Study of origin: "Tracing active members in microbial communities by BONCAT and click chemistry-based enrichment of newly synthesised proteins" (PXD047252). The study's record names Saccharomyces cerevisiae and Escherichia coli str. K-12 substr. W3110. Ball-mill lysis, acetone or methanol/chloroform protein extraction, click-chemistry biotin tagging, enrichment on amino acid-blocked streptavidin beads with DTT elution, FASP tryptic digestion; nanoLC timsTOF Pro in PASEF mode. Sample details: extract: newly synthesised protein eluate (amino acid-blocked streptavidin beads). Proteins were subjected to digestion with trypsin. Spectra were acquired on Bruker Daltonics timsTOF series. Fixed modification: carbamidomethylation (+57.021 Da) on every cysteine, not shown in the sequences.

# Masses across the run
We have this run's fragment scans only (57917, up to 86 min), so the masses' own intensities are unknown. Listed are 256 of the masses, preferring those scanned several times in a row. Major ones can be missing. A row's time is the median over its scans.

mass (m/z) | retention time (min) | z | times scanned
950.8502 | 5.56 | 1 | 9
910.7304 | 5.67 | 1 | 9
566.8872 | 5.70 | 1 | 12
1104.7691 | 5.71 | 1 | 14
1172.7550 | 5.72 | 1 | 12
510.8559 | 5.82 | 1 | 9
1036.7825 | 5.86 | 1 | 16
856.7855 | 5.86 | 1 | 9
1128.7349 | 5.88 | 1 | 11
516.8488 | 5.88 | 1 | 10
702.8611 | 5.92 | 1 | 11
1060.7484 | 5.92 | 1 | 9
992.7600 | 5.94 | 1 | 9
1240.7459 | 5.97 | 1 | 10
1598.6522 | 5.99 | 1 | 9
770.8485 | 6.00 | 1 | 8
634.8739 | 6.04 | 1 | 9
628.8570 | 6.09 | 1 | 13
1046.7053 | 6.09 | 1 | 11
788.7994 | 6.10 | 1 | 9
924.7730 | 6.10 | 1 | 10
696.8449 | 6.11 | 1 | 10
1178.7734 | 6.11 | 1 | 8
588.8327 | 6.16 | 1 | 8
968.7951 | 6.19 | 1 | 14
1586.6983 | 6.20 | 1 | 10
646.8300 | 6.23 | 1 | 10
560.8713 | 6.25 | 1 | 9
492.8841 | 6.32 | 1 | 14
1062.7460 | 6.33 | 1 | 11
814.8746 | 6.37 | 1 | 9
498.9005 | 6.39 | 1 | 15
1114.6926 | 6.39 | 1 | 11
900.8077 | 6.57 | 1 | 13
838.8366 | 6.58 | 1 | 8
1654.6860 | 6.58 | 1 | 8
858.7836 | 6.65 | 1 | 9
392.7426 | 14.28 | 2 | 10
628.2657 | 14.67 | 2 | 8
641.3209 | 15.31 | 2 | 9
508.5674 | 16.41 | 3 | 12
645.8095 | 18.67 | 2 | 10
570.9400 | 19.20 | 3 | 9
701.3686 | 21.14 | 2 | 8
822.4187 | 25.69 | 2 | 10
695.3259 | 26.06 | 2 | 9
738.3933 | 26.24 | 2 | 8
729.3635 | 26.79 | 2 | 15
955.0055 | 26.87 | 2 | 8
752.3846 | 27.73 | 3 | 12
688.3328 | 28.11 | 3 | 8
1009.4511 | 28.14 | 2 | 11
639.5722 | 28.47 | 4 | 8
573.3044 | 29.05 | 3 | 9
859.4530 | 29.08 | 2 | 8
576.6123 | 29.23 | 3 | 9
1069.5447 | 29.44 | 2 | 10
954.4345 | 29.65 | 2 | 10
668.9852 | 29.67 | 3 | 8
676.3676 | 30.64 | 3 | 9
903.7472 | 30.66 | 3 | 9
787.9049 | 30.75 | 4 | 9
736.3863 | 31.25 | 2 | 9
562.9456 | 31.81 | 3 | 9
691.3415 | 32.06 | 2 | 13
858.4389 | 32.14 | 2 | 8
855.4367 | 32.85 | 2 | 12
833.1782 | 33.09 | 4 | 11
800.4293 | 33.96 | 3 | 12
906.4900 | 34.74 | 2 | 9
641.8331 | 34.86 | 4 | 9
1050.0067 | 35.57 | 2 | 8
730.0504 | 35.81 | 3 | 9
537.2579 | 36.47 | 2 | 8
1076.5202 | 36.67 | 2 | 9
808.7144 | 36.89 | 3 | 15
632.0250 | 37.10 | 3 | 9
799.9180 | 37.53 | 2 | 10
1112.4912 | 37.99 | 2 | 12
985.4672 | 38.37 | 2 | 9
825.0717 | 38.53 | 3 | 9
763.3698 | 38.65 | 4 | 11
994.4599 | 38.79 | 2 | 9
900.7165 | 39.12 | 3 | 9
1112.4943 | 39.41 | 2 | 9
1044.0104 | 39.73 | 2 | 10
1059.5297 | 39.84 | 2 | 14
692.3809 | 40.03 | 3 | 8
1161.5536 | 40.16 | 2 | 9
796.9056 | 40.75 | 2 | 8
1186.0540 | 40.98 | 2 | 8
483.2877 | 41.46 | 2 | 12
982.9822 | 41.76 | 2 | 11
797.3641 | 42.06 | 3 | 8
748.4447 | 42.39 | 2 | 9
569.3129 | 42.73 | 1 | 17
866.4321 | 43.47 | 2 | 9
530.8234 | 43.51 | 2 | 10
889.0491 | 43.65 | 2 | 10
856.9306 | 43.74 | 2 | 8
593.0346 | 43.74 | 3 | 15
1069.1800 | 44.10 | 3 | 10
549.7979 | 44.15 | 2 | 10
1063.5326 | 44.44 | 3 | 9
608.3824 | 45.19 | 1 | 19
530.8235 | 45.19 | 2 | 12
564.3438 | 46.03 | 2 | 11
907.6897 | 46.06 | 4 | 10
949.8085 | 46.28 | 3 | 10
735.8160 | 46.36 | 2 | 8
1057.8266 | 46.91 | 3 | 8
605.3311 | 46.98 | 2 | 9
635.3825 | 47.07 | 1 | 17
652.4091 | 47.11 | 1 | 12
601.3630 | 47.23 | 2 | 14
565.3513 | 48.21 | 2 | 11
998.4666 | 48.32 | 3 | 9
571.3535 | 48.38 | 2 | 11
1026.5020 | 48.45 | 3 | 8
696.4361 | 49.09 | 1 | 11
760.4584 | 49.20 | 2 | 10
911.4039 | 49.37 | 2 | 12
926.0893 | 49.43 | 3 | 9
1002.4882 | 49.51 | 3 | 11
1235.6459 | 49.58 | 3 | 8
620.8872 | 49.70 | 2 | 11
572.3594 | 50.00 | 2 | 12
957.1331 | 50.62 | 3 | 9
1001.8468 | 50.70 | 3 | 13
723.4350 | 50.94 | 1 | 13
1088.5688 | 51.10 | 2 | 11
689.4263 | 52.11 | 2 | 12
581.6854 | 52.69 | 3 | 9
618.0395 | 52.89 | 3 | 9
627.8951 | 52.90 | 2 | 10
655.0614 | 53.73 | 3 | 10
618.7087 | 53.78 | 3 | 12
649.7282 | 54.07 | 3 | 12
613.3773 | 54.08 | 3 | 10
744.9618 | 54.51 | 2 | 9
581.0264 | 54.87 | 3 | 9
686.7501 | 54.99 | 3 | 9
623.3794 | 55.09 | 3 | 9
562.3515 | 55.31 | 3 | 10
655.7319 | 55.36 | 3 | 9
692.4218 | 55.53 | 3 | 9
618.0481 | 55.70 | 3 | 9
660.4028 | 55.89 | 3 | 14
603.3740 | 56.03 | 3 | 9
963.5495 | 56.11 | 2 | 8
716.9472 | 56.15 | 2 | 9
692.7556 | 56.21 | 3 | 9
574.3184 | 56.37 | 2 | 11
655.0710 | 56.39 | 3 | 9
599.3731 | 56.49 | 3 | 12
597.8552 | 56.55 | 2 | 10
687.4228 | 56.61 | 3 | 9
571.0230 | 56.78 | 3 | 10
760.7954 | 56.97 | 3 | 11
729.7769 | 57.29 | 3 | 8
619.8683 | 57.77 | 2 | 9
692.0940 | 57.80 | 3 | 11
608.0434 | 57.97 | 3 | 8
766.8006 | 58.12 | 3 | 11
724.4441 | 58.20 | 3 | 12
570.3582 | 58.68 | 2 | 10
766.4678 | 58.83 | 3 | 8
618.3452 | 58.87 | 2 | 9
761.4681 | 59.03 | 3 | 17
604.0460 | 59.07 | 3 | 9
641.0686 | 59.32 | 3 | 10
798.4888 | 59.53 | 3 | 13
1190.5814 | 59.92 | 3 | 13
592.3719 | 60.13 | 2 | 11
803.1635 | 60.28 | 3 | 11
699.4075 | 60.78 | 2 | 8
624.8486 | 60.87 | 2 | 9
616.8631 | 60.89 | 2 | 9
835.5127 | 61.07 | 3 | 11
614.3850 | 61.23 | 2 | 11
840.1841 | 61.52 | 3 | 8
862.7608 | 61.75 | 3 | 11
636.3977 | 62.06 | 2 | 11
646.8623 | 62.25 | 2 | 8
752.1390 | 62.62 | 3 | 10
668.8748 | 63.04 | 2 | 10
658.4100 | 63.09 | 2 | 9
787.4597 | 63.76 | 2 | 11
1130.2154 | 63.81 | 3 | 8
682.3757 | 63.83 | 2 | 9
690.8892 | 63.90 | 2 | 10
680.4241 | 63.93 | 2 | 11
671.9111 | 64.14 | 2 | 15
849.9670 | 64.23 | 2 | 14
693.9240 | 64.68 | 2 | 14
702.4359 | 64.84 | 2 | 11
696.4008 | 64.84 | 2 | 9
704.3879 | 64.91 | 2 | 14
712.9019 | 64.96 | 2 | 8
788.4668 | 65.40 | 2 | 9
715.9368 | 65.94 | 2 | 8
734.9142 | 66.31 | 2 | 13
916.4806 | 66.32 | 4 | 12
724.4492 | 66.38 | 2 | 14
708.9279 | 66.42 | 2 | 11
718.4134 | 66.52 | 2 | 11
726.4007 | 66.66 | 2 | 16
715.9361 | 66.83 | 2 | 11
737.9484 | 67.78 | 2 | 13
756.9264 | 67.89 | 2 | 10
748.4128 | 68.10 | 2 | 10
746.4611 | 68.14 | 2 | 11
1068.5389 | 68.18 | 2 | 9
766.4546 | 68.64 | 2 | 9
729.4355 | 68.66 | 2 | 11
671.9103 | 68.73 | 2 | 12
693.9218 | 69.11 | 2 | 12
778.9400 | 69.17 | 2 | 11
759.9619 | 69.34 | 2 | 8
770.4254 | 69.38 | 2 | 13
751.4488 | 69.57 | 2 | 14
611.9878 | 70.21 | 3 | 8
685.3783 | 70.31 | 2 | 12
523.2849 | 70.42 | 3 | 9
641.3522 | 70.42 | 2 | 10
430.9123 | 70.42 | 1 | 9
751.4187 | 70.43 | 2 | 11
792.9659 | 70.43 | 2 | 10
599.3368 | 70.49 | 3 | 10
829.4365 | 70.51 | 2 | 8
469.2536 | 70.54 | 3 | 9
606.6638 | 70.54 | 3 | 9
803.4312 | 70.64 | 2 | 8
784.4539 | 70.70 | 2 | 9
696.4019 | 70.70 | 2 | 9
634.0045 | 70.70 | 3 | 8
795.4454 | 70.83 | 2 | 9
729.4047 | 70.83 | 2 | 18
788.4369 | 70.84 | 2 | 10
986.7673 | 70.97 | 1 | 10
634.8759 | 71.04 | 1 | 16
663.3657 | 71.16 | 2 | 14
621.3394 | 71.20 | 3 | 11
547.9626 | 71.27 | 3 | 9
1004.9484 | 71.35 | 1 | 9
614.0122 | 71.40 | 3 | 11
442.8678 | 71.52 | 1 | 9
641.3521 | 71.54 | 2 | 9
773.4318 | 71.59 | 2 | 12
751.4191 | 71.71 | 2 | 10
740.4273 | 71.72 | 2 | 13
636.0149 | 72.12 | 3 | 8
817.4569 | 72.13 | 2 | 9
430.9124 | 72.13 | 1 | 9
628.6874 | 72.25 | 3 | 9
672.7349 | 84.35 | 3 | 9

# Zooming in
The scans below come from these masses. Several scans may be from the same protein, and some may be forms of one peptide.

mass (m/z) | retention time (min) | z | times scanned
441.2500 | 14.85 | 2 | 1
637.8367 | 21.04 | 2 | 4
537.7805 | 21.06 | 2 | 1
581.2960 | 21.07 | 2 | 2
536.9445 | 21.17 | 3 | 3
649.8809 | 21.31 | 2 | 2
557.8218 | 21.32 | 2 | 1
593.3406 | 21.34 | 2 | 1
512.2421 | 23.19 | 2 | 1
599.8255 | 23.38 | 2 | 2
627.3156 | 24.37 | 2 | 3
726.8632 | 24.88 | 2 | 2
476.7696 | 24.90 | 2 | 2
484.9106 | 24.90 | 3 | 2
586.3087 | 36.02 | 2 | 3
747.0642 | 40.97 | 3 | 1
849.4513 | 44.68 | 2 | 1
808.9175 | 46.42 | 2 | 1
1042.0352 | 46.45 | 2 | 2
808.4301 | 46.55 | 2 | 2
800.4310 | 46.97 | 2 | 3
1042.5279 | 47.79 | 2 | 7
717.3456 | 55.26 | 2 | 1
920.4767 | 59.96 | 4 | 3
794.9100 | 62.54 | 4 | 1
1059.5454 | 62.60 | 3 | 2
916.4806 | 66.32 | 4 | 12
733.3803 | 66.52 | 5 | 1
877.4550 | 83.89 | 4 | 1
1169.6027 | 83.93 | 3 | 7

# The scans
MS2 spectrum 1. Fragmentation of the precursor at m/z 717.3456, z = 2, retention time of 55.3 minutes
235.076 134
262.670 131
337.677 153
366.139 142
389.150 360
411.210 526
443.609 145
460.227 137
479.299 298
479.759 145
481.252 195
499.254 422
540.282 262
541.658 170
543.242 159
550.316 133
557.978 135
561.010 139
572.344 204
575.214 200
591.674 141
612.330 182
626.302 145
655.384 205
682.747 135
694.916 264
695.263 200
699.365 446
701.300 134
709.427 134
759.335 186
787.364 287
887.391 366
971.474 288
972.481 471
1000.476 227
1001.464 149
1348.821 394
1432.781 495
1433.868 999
Assignment: AGLADAICDLVSTGA, leaning, 75%; something unlisted, doubtful, 25%
What each peak is: 499.254 (b6), 612.330 (b7), 887.391 (b9), 972.481 (a10), 1000.476 (b10)

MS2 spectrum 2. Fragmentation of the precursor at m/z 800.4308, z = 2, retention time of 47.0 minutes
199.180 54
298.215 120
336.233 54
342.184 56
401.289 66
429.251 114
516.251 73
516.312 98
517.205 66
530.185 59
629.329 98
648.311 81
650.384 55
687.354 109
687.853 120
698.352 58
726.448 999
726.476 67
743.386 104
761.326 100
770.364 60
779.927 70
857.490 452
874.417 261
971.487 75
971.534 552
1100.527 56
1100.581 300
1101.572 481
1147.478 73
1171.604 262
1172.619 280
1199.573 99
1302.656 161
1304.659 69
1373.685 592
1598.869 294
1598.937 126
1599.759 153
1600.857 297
Assignment: LIAMAENMPIDILR, confident, 99%
What each peak is: 199.180 (a2), 298.215 (b3), 342.184 (int. MPI), 401.289 (y3), 429.251 (b4), 516.312 (y4), 629.329 (b6), 687.354 (y12^2), 687.853 (y12^2 M+1), 726.448 (y6), 743.386 (b7), 857.490 (y7), 874.417 (b8), 971.487 (b9), 971.534 (y8), 1100.581 (y9), 1171.604 (y10), 1199.573 (b11), 1302.656 (y11), 1373.685 (y12)

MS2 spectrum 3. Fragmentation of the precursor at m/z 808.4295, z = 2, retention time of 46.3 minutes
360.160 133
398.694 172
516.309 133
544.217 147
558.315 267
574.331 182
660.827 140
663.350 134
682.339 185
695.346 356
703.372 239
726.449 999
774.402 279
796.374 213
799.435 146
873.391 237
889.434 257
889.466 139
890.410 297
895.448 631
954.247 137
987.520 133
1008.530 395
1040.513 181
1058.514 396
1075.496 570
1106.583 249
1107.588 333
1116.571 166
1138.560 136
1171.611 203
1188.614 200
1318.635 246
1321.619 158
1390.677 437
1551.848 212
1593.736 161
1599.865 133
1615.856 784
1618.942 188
Relative to scan 2, the neutral mass is about 16.00 Da heavier. Shared peaks include scan 2's y4 and y6. Moved by the same mass, divided by the ion's charge: scan 2's b8 to 890.410, y8 to 987.520, y9 to 1116.571, y11 to 1318.635, y12^2 to 695.346.
Assignment: LIAMAENM(+15.99)PIDILR, fairly confident, 85%; LIAM(+15.99)AENMPIDILR, doubtful, 5%
What each peak is (top candidate): 516.309 (y4), 663.350 (y12-CH4SO^2), 695.346 (y12^2), 726.449 (y6), 873.391 (b8-NH3), 890.410 (b8), 987.520 (y8), 1116.571 (y9), 1318.635 (y11), 1615.856 (p)

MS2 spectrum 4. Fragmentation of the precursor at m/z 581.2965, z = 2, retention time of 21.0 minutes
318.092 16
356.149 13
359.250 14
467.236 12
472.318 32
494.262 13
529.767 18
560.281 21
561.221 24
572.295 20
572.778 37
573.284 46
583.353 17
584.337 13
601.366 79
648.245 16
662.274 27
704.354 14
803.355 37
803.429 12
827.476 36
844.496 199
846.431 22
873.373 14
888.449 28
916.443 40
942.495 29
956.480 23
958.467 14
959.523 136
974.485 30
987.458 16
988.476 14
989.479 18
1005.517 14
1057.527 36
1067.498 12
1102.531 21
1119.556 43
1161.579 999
Assignment: SDDSRELLAR, confident, 99%
What each peak is: 318.092 (b3), 472.318 (y4), 561.221 (b5), 572.295 (p-H2O^2), 572.778 (p-NH3^2), 573.284 (p-NH3^2 M+1), 583.353 (y5-H2O), 584.337 (y5-NH3), 601.366 (y5), 803.355 (b7), 827.476 (y7-NH3), 844.496 (y7), 916.443 (b8), 942.495 (y8-NH3), 959.523 (y8), 987.458 (b9), 1057.527 (y9-NH3), 1161.579 (p)

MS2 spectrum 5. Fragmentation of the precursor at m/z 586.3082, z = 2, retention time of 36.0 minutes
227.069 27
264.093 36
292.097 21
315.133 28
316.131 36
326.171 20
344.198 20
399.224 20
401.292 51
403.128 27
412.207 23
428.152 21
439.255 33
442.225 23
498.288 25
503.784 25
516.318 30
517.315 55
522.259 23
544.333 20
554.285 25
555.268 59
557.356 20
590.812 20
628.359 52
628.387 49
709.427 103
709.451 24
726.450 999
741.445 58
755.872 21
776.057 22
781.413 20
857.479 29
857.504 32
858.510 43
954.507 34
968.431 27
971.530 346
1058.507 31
Relative to scan 2, the neutral mass is about 428.25 Da lighter. Recurring here: scan 2's y3, y4, y6, y7 and y8. Moved by the same mass: that scan's b7 to 315.133 (b3 here).
Assignment: AENMPIDILR, confident, 99%
What each peak is: 315.133 (b3), 326.171 (int. PID), 401.292 (y3), 428.152 (b4-H2O), 439.255 (int. PIDI), 516.318 (y4), 709.427 (y6-NH3), 726.450 (y6), 857.479 (y7), 954.507 (y8-NH3), 971.530 (y8)

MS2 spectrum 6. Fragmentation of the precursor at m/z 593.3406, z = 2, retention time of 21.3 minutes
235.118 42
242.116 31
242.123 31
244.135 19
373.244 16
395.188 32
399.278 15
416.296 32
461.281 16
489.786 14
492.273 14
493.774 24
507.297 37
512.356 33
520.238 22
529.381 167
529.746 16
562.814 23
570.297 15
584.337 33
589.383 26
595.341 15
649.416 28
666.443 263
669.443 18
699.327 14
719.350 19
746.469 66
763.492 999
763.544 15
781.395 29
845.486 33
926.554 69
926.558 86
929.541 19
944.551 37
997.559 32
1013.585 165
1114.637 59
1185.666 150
Assignment: ATSYPHLLKR, confident, 99%
What each peak is: 235.118 (int. PH), 242.116 (b3-H2O), 416.296 (y3), 507.297 (y8^2), 512.356 (y4-NH3), 520.238 (b5), 529.381 (y4), 584.337 (p-H2O^2), 589.383 (int. PHLLK), 649.416 (y5-NH3), 666.443 (y5), 746.469 (y6-NH3), 763.492 (y6), 926.558 (y7), 1013.585 (y8), 1114.637 (y9), 1185.666 (p)

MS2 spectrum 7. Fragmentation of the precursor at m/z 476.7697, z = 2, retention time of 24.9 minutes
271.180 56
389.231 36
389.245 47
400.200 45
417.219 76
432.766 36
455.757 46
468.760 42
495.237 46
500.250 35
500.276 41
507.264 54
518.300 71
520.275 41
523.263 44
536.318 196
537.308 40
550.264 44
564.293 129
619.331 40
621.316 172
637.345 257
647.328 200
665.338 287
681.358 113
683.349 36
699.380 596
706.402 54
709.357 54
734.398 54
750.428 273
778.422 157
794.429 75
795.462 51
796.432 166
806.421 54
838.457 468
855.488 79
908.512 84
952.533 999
Assignment: PRYFTLR, confident, 99%
What each peak is: 271.180 (y2-NH3), 389.231 (a3), 389.245 (y3), 400.200 (b3-NH3), 417.219 (b3), 518.300 (y4-H2O), 536.318 (y4), 564.293 (b4), 637.345 (a5), 647.328 (b5-H2O), 665.338 (b5), 681.358 (y5-H2O), 699.380 (y5), 750.428 (a6), 778.422 (b6), 838.457 (y6-NH3), 855.488 (y6), 952.533 (p)

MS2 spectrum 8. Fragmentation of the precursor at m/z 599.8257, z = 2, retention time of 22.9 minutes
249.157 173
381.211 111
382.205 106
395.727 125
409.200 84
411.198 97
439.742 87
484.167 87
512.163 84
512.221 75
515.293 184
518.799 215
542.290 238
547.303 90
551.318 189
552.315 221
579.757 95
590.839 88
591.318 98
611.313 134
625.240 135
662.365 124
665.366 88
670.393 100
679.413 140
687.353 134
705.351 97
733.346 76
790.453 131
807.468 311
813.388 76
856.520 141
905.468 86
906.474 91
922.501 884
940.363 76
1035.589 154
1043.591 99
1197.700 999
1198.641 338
Assignment: YLDQKGISFK, confident, 99%
What each peak is: 249.157 (a2), 381.211 (y3), 395.727 (y7-NH3^2), 551.318 (y5), 591.318 (p-NH3^2), 679.413 (y6), 687.353 (b6-H2O), 705.351 (b6), 790.453 (y7-NH3), 807.468 (y7), 905.468 (b8), 906.474 (b8 M+1), 922.501 (y8), 1035.589 (y9), 1198.641 (p)

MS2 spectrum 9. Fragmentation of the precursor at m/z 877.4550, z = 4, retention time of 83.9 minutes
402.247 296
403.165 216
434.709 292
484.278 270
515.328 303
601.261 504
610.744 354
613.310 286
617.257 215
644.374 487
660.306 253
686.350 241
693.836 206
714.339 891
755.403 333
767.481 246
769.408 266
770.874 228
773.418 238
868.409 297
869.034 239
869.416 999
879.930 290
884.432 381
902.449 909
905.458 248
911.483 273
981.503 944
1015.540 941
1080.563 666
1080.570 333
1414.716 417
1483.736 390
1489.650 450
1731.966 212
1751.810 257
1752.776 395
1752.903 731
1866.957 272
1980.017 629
Assignment: VRDDDIPGLVMDGVVDLGIIGENVLEEELLNR, fairly confident, 90%
What each peak is: 402.247 (y3), 403.165 (int. VMDG), 434.709 (b8^2), 515.328 (y4), 601.261 (b5), 644.374 (y5), 686.350 (a6), 714.339 (b6), 755.403 (y6-H2O), 773.418 (y6), 868.409 (b8), 884.432 (y7-H2O), 902.449 (y7), 905.458 (b17^2), 981.503 (b9), 1015.540 (y8), 1080.570 (b10), 1414.716 (y12), 1866.957 (b18), 1980.017 (b19)

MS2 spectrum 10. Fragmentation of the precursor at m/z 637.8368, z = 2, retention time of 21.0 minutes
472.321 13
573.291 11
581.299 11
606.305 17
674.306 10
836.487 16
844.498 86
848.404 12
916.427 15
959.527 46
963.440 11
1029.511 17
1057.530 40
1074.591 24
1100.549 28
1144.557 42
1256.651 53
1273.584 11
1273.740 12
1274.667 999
Compared with scan 4, the neutral mass is about 113.08 Da heavier. The peaks in common include that scan's y4, y7 and y8. Shifted by that mass: that scan's b5 to 674.306 (b6 here), b7 to 916.427 (b8 here), b8 to 1029.511 (b9 here), b9 to 1100.549 (b10 here).
Assignment: LSDDSRELLAR, confident, 99%
What each peak is: 472.321 (y4), 581.299 (y10^2), 674.306 (b6), 844.498 (y7), 916.427 (b8), 959.527 (y8), 1029.511 (b9), 1057.530 (y9-NH3), 1100.549 (b10), 1144.557 (y10-NH3), 1274.667 (p)

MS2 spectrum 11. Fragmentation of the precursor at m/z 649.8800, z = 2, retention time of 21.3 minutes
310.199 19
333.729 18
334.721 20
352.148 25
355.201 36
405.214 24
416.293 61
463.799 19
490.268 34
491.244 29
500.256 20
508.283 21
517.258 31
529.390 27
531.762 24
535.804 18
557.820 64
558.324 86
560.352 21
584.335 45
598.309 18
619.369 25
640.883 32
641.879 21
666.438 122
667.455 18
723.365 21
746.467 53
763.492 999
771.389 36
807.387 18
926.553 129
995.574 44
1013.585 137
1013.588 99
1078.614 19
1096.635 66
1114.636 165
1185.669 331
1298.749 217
Compared with scan 6, the neutral mass is about 113.08 Da heavier. Recurring here: that scan's y3, y5, y6, y7, y8 and y9.
Assignment: IATSYPHLLKR, confident, 99%
What each peak is: 352.148 (int. TSY), 355.201 (b4-H2O), 416.293 (y3), 557.820 (y9^2), 558.324 (y9^2 M+1), 584.335 (y10-H2O^2), 640.883 (p-H2O^2), 666.438 (y5), 746.467 (y6-NH3), 763.492 (y6), 926.553 (y7), 995.574 (y8-H2O), 1013.588 (y8), 1096.635 (y9-H2O), 1114.636 (y9), 1185.669 (y10), 1298.749 (p)

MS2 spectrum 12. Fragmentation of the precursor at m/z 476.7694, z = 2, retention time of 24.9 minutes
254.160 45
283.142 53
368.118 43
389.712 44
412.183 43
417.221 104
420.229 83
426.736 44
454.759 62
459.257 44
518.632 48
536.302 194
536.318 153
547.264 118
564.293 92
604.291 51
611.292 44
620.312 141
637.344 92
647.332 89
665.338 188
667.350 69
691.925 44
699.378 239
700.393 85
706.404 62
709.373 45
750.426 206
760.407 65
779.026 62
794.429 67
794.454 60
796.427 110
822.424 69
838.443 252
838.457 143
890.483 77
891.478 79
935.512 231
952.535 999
The same precursor as scan 7 and at about the same time. Recurring here: scan 7's b3, b4, b5, y4 and y5.
Assignment: PRYFTLR, confident, 98%
What each peak is: 254.160 (b2), 389.712 (b6^2), 412.183 (int. YFT), 417.221 (b3), 536.318 (y4), 547.264 (b4-NH3), 564.293 (b4), 637.344 (a5), 647.332 (b5-H2O), 665.338 (b5), 699.378 (y5), 760.407 (b6-H2O), 838.457 (y6-NH3), 952.535 (p)

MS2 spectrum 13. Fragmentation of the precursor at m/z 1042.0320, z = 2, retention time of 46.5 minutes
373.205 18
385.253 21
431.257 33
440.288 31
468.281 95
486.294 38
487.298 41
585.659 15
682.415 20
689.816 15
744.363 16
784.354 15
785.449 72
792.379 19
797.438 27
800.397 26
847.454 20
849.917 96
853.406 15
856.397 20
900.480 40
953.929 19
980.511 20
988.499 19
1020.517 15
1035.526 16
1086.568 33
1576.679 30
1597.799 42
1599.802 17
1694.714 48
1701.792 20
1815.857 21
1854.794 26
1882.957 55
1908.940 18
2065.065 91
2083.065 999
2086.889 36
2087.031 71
Assignment: LSLATPVDEAWDGPLSLNGK, fairly confident, 90%
What each peak is: 431.257 (y4), 468.281 (b5-H2O), 486.294 (b5), 682.415 (b7), 785.449 (y8), 797.438 (b8), 849.917 (y16^2), 900.480 (y9), 1086.568 (y10), 1597.799 (y15), 1882.957 (y18), 2083.065 (p)

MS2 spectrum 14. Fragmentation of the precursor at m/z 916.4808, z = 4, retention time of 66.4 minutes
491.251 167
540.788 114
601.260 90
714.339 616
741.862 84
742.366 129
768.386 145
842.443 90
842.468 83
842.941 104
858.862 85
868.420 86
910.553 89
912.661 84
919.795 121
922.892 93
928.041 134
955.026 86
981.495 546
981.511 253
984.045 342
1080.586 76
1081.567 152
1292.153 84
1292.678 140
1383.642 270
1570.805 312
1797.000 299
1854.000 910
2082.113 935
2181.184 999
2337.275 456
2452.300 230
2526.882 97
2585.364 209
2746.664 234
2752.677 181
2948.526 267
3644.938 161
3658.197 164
Against scan 9, the neutral mass is about 156.10 Da heavier. Shared peaks include that scan's b5, b6, b8 and b9. Shifted by that mass: scan 9's y12 to 1570.805 (y13 here).
Assignment: VRDDDIPGLVMDGVVDLGIIGENVLEEELLNRR, fairly confident, 90%
What each peak is: 491.251 (b9^2), 540.788 (b10^2), 601.260 (b5), 714.339 (b6), 741.862 (b14^2), 742.366 (b14^2 M+1), 842.443 (y14^2), 842.941 (y14^2 M+1), 868.420 (b8), 981.495 (b9), 981.511 (b19-H2O^2), 984.045 (y17^2), 1292.153 (y23^2), 1383.642 (b13), 1570.805 (y13), 1797.000 (y15), 1854.000 (y16), 2082.113 (y18), 2181.184 (y19), 2337.275 (y21), 2452.300 (y22)

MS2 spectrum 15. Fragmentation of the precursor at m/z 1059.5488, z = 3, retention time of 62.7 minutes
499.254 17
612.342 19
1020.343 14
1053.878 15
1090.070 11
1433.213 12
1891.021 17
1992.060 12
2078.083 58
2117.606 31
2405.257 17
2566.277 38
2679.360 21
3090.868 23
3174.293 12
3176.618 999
Assignment: AGLADAICDLVSTGATLEANGLREVEVIYR, tentative, 60%; something unlisted, tentative, 40%
What each peak is: 499.254 (b6), 612.342 (b7), 1053.878 (p-NH3^3), 2078.083 (y19), 2405.257 (y22), 3176.618 (p)

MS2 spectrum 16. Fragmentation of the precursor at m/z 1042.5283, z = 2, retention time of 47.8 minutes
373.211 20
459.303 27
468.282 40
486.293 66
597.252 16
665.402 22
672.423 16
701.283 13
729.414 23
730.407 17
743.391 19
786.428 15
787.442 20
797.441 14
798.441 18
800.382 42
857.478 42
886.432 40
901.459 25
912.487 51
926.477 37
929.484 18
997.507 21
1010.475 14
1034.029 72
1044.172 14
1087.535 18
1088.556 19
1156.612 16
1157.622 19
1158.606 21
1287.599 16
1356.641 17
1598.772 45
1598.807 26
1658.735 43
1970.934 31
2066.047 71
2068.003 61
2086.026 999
Relative to scan 13, the neutral mass is about 0.99 Da heavier. Shared peaks include that scan's b5 and b8. Moved by the same mass: that scan's y8 to 786.428, y9 to 901.459, y15 to 1598.772.
Assignment: LSLATPVDEAWDGPLSLN(+0.98)GK, leaning, 75%; something unlisted, doubtful, 25%
What each peak is: 468.282 (b5-H2O), 486.293 (b5), 729.414 (y7), 786.428 (y8), 797.441 (b8), 901.459 (y9), 926.477 (b9), 997.507 (b10), 1034.029 (p-NH3^2), 1087.535 (y10), 1287.599 (y12), 1598.772 (y15), 1970.934 (y19)

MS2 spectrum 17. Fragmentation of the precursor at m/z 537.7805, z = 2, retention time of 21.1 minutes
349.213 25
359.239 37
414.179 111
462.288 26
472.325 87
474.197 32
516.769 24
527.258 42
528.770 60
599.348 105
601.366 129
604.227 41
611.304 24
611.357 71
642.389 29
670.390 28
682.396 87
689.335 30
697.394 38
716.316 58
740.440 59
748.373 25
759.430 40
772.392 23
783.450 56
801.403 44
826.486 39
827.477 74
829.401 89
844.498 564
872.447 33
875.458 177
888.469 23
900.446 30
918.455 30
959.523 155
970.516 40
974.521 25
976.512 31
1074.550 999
Relative to scan 4, this peptide measures about 87.03 Da lighter. The peaks in common include that scan's y4, y5, y7 and y8. Moved by the same mass: scan 4's b5 to 474.197 (b4 here), b7 to 716.316 (b6 here), b8 to 829.401 (b7 here), b9 to 900.446 (b8 here).
Assignment: DDSRELLAR, confident, 99%
What each peak is: 359.239 (y3), 472.325 (y4), 474.197 (b4), 528.770 (p-H2O^2), 601.366 (y5), 716.316 (b6), 740.440 (y6-NH3), 801.403 (a7), 826.486 (y7-H2O), 827.477 (y7-NH3), 829.401 (b7), 844.498 (y7), 872.447 (a8), 900.446 (b8), 959.523 (y8), 1074.550 (p)

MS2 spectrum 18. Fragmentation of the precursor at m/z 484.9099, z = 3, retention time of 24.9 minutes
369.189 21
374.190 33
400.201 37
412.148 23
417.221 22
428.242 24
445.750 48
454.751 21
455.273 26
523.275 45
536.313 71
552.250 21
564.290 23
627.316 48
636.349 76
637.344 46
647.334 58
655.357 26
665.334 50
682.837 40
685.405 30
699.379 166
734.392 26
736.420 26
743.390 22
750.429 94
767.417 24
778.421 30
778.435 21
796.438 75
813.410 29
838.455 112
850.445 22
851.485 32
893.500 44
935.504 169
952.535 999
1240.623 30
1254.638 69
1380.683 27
Assignment: AQGEDPRYFTLR, fairly confident, 90%
What each peak is: 369.189 (int. DPR), 417.221 (int. PRY), 428.242 (y6^2), 536.313 (y4), 564.290 (int. PRYF), 627.316 (y10^2), 665.334 (int. PRYFT), 682.837 (y11-NH3^2), 699.379 (y5), 778.421 (int. PRYFTL), 838.455 (y6-NH3), 935.504 (y7-NH3), 952.535 (y7)

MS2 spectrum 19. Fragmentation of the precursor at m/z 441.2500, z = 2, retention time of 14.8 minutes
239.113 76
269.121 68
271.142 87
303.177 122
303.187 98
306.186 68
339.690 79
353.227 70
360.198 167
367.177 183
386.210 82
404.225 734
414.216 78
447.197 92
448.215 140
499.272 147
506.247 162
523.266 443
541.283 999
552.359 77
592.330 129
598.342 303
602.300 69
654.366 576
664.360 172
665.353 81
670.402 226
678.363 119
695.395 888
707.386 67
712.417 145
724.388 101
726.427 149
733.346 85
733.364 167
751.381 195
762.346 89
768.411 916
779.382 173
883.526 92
Assignment: INLHTQR, confident, 99%
What each peak is: 239.113 (int. HT), 271.142 (y4^2), 303.177 (y2), 386.210 (y3-H2O), 404.225 (y3), 541.283 (y4), 654.366 (y5), 707.386 (b6), 751.381 (y6-NH3), 768.411 (y6)

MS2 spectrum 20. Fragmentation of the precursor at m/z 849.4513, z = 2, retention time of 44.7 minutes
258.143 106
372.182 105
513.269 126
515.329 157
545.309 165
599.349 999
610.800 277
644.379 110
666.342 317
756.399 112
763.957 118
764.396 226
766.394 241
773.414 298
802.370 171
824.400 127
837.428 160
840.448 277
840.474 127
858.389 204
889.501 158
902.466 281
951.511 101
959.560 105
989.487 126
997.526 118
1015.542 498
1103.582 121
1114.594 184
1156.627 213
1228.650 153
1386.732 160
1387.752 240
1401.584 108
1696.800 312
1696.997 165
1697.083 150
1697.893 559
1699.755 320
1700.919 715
Relative to scan 9, this peptide measures about 1808.90 Da lighter. Shared peaks include that scan's y4, y5, y6, y7 and y8.
Assignment: GIIGENVLEEELLNR, confident, 99%
What each peak is: 515.329 (y4), 644.379 (y5), 666.342 (b7-NH3), 756.399 (y6-NH3), 764.396 (y13^2), 773.414 (y6), 840.448 (p-H2O^2), 902.466 (y7), 997.526 (y8-H2O), 1015.542 (y8), 1114.594 (y9), 1228.650 (y10), 1697.893 (p)

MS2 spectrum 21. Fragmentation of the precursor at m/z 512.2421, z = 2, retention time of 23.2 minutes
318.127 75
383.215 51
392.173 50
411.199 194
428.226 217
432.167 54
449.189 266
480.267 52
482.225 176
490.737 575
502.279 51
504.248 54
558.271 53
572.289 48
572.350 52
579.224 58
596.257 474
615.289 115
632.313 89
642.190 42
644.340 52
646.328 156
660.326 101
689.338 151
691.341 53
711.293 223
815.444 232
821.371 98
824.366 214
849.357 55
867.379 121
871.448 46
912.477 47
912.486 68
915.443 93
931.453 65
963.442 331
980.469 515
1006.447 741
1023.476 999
Assignment: (+43.01)-RLDFGGCR, fairly confident, 85%; something unlisted, doubtful, 15%
What each peak is: 318.127 (y2-NH3), 392.173 (y3), 411.199 (b3-NH3), 428.226 (b3), 432.167 (y4-NH3), 449.189 (y4), 558.271 (b4-NH3), 579.224 (y5-NH3), 596.257 (y5), 615.289 (b5-NH3), 632.313 (b5), 689.338 (b6), 711.293 (y6), 821.371 (a7), 824.366 (y7), 849.357 (b7), 1023.476 (p)

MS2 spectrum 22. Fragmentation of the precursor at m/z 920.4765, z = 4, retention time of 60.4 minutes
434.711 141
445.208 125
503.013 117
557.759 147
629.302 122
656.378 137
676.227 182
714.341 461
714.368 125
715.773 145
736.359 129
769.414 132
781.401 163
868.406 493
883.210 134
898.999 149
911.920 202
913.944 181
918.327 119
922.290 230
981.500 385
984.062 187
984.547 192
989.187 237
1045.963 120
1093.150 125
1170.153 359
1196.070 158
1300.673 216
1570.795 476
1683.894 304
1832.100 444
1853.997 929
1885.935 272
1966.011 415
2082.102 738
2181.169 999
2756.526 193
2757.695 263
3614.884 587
Relative to scan 14, the neutral mass is about 15.98 Da heavier. Recurring here: scan 14's b6, b8, b9, y13, y16, y17^2, y18 and y19.
Assignment: VRDDDIPGLVM(+15.99)DGVVDLGIIGENVLEEELLNRR, fairly confident, 90%
What each peak is: 434.711 (b8^2), 656.378 (y17^3), 714.341 (b6), 868.406 (b8), 898.999 (y15^2), 981.500 (b9), 984.062 (y17^2), 989.187 (y27^3), 1570.795 (y13), 1683.894 (y14), 1853.997 (y16), 2082.102 (y18), 2181.169 (y19)

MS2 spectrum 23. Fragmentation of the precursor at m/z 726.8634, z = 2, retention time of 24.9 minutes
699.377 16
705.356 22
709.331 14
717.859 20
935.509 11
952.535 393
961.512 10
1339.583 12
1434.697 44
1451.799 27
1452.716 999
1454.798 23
Assignment: AQGEDPRYFTLR, tentative, 60%; something unlisted, tentative, 40%
What each peak is: 699.377 (y5), 717.859 (p-H2O^2), 935.509 (y7-NH3), 952.535 (y7), 1452.716 (p)

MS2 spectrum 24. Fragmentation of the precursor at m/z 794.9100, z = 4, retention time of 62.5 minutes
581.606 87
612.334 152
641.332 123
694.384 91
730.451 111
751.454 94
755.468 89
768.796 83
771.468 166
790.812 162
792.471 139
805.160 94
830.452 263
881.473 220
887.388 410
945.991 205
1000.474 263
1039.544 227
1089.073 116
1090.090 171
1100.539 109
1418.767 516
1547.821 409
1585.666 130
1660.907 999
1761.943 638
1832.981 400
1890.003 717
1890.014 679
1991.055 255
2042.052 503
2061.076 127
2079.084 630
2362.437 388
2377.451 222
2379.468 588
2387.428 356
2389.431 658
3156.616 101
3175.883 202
Assignment: AGLADAICDLVSTGATLEANGLREVEVIYR, fairly confident, 90%
What each peak is: 612.334 (b7), 881.473 (y15^2), 887.388 (b9), 1000.474 (b10), 1039.544 (y19^2), 1089.073 (y20^2), 1418.767 (y12), 1547.821 (y13), 1660.907 (y14), 1761.943 (y15), 1832.981 (y16), 1890.003 (y17), 1991.055 (y18), 2061.076 (y19-NH3)

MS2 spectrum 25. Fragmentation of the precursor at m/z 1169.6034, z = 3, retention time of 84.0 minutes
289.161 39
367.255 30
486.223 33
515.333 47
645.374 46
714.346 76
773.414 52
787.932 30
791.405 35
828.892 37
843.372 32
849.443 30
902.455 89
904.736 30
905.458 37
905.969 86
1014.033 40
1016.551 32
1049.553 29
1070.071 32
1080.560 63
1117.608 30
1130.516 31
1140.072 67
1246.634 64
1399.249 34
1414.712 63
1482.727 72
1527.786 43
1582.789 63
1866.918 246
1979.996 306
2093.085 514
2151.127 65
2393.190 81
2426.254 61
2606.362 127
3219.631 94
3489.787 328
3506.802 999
Same neutral mass as scan 9, at another charge and at about the same time. Recurring here: scan 9's b10, b17^2, b18, b19, y4, y6, y7 and y12.
Assignment: VRDDDIPGLVMDGVVDLGIIGENVLEEELLNR, confident, 99%
What each peak is: 289.161 (y2), 486.223 (b4), 515.333 (y4), 714.346 (b6), 773.414 (y6), 791.405 (b15^2), 849.443 (y15^2), 902.455 (y7), 905.458 (b17^2), 1080.560 (b10), 1140.072 (b22^2), 1246.634 (b24^2), 1414.712 (y12), 1482.727 (b14), 1527.786 (y13), 1866.918 (b18), 1979.996 (b19), 2093.085 (b20), 2393.190 (b23), 3506.802 (p)

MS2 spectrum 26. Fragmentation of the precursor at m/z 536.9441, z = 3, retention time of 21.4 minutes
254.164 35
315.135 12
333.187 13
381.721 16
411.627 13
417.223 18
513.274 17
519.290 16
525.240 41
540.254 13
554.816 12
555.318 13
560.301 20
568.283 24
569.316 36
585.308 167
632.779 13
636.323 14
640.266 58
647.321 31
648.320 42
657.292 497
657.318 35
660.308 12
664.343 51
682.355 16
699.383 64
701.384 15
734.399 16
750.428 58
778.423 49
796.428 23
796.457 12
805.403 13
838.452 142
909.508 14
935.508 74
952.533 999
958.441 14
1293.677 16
Assignment: RAQGEDPRYFTLR, tentative, 60%; something unlisted, tentative, 40%
What each peak is: 417.223 (int. PRY), 519.290 (y4-NH3), 525.240 (b5-NH3), 568.283 (int. RYFT), 640.266 (b6-NH3), 657.292 (b6), 682.355 (y5-NH3), 699.383 (y5), 778.423 (int. PRYFTL), 838.452 (y6-NH3), 935.508 (y7-NH3), 952.533 (y7)

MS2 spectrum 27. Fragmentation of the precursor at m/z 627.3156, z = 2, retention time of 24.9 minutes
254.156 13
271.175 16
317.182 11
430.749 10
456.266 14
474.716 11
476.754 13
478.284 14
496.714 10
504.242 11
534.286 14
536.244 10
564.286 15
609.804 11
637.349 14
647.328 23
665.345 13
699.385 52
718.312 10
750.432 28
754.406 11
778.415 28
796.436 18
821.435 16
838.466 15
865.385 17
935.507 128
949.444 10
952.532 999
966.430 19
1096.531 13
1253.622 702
Compared with scan 7, this peptide measures about 301.09 Da heavier. Shared peaks include scan 7's y5. Moved by the same mass: that scan's b3 to 718.312 (b6 here), b4 to 865.385 (b7 here), b5 to 966.430 (b8 here).
Assignment: GEDPRYFTLR, confident, 99%
What each peak is: 271.175 (y2-NH3), 474.716 (b8-H2O^2), 534.286 (y8^2), 665.345 (int. PRYFT), 699.385 (y5), 718.312 (b6), 838.466 (y6-NH3), 865.385 (b7), 935.507 (y7-NH3), 952.532 (y7), 966.430 (b8), 1253.622 (p)

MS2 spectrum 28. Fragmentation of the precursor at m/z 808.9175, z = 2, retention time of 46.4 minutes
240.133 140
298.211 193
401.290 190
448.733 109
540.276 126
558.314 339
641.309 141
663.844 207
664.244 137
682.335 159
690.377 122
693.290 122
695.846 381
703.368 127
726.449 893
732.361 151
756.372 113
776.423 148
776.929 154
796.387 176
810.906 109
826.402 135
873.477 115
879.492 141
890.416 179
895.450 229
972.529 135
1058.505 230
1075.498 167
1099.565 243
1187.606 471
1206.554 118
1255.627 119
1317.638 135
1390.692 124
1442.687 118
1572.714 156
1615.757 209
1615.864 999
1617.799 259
Assignment: LIAM(+15.99)AEN(+0.98)MPIDILR, tentative, 40%; something unlisted, tentative, 60%
What each peak is: 298.211 (b3), 401.290 (y3), 663.844 (y12-CH4SO^2), 695.846 (y12^2), 726.449 (y6), 776.929 (p-CH4SO^2), 972.529 (y8), 1390.692 (y12)

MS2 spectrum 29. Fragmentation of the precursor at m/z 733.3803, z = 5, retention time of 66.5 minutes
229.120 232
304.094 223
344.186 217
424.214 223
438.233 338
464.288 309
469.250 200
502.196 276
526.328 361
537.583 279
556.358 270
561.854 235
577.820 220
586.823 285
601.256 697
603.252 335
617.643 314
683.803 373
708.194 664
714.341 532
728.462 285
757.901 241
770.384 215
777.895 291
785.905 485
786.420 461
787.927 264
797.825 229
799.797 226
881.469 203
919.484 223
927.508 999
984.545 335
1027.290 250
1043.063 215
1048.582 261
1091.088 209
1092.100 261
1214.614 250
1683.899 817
Assignment: VRDDDIPGLVMDGVVDLGIIGENVLEEELLNRR, tentative, 60%; something unlisted, tentative, 40%
What each peak is: 304.094 (int. MDG), 601.256 (b5), 714.341 (b6), 785.905 (y13^2), 927.508 (y16^2), 1091.088 (y19^2), 1683.899 (y14)

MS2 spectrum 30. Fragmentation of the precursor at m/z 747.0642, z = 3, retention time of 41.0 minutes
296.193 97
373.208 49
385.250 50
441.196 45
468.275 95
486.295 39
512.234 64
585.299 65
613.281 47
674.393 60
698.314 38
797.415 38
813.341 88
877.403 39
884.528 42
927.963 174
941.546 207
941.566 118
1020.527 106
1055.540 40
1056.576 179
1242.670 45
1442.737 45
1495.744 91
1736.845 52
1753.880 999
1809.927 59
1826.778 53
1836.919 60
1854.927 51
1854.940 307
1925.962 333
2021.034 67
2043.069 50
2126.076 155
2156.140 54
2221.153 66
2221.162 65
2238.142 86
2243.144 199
Compared with scan 13, the neutral mass is about 156.12 Da heavier. Shared peaks include scan 13's b5. Shifted by that mass, divided by the ion's charge: that scan's y10 to 1242.670 (y11 here), y16^2 to 927.963 (y17^2 here).
Assignment: LSLATPVDEAWDGPLSLNGKR, confident, 99%
What each peak is: 296.193 (b3-H2O), 373.208 (int. SLAT), 441.196 (int. PVDE), 468.275 (b5-H2O), 486.295 (b5), 512.234 (int. PVDEA), 674.393 (y6), 698.314 (int. PVDEAW), 884.528 (y8), 927.963 (y17^2), 941.546 (y9), 1056.576 (y10), 1242.670 (y11), 1442.737 (y13), 1736.845 (y16-NH3), 1753.880 (y16), 1836.919 (y17-H2O), 1854.940 (y17), 1925.962 (y18), 2021.034 (y19-H2O), 2126.076 (y20)

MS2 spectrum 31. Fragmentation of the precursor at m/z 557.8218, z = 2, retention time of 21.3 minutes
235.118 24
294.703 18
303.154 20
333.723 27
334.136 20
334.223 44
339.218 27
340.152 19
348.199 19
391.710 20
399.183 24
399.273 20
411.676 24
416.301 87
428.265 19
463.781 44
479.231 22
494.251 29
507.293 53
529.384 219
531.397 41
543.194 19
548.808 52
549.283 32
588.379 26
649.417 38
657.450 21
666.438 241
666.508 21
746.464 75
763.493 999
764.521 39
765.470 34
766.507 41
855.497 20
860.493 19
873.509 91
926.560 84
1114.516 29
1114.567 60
Against scan 6, this peptide measures about 71.04 Da lighter. The peaks in common include that scan's y3, y4, y5, y6, y7 and y8^2.
Assignment: TSYPHLLKR, confident, 99%
What each peak is: 235.118 (int. PH), 333.723 (y5^2), 334.136 (b3-H2O), 348.199 (int. PHL), 399.273 (y3-NH3), 416.301 (y3), 463.781 (y7^2), 507.293 (y8^2), 529.384 (y4), 548.808 (p-H2O^2), 649.417 (y5-NH3), 666.438 (y5), 746.464 (y6-NH3), 763.493 (y6), 926.560 (y7)

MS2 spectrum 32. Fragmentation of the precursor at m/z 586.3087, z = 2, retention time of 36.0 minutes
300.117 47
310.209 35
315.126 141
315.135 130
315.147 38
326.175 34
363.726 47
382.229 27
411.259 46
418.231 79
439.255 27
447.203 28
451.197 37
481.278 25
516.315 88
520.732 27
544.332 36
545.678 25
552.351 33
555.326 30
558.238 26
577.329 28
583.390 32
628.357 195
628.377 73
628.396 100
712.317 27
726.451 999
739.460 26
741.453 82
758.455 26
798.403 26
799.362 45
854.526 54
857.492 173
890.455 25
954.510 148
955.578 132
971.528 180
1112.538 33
The same precursor as scan 5 and at about the same time. Recurring here: that scan's b3, y4, y6, y7 and y8.
Assignment: AENMPIDILR, leaning, 75%; something unlisted, doubtful, 25%
What each peak is: 315.126 (b3), 363.726 (y6^2), 439.255 (int. PIDI), 516.315 (y4), 726.451 (y6), 857.492 (y7), 954.510 (y8-NH3), 971.528 (y8)

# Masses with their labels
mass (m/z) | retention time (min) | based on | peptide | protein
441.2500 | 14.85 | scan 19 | INLHTQR | hisG
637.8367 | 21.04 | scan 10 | LSDDSRELLAR | hisG
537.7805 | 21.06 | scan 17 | DDSRELLAR | hisG
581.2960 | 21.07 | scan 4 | SDDSRELLAR | hisG
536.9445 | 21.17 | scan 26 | RAQGEDPRYFTLR (uncertain) | hisG, if the peptide is right
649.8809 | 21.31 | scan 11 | IATSYPHLLKR | hisG
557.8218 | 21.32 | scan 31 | TSYPHLLKR | hisG
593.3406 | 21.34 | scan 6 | ATSYPHLLKR | hisG
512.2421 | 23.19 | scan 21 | (+43.01)-RLDFGGCR | hisG
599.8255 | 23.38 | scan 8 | YLDQKGISFK | hisG
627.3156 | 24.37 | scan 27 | GEDPRYFTLR | hisG
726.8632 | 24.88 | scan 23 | AQGEDPRYFTLR (uncertain) | hisG, if the peptide is right
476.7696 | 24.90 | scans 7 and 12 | PRYFTLR | hisG
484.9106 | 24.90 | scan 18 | AQGEDPRYFTLR | hisG
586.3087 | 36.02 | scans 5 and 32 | AENMPIDILR | hisG
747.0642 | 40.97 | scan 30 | LSLATPVDEAWDGPLSLNGKR | hisG
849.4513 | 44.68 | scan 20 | GIIGENVLEEELLNR | hisG
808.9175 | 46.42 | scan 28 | LIAM(+15.99)AEN(+0.98)MPIDILR (only a guess) | hisG, if the peptide is right
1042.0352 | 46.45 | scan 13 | LSLATPVDEAWDGPLSLNGK | hisG
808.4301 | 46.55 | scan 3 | LIAMAENM(+15.99)PIDILR (site uncertain) | hisG
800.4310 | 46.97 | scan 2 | LIAMAENMPIDILR | hisG
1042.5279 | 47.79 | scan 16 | LSLATPVDEAWDGPLSLN(+0.98)GK (uncertain) | hisG, if the peptide is right
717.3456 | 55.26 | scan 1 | AGLADAICDLVSTGA (uncertain) | hisG, if the peptide is right
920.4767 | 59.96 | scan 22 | VRDDDIPGLVM(+15.99)DGVVDLGIIGENVLEEELLNRR | hisG
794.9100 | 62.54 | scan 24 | AGLADAICDLVSTGATLEANGLREVEVIYR | hisG
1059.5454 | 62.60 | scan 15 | AGLADAICDLVSTGATLEANGLREVEVIYR (uncertain) | hisG, if the peptide is right
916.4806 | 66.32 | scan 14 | VRDDDIPGLVMDGVVDLGIIGENVLEEELLNRR | hisG
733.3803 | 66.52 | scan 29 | VRDDDIPGLVMDGVVDLGIIGENVLEEELLNRR (uncertain) | hisG, if the peptide is right
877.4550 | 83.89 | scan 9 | VRDDDIPGLVMDGVVDLGIIGENVLEEELLNR | hisG
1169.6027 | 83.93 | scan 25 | VRDDDIPGLVMDGVVDLGIIGENVLEEELLNR | hisG

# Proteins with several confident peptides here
- Scans 2, 3, 4, 5, 6, 7, 8, 9, 10, 11, 12, 13, 14, 17, 18, 19, 20, 21, 22, 24, 25, 27, 30 and 31: 20 peptides of ATP phosphoribosyltransferase (hisG, P60757). These scans cover residues 17-27, 32-147 and 161-190 of its 299 residues. Scans 1, 15, 16, 23, 26, 28, 29 and 32 may belong here too.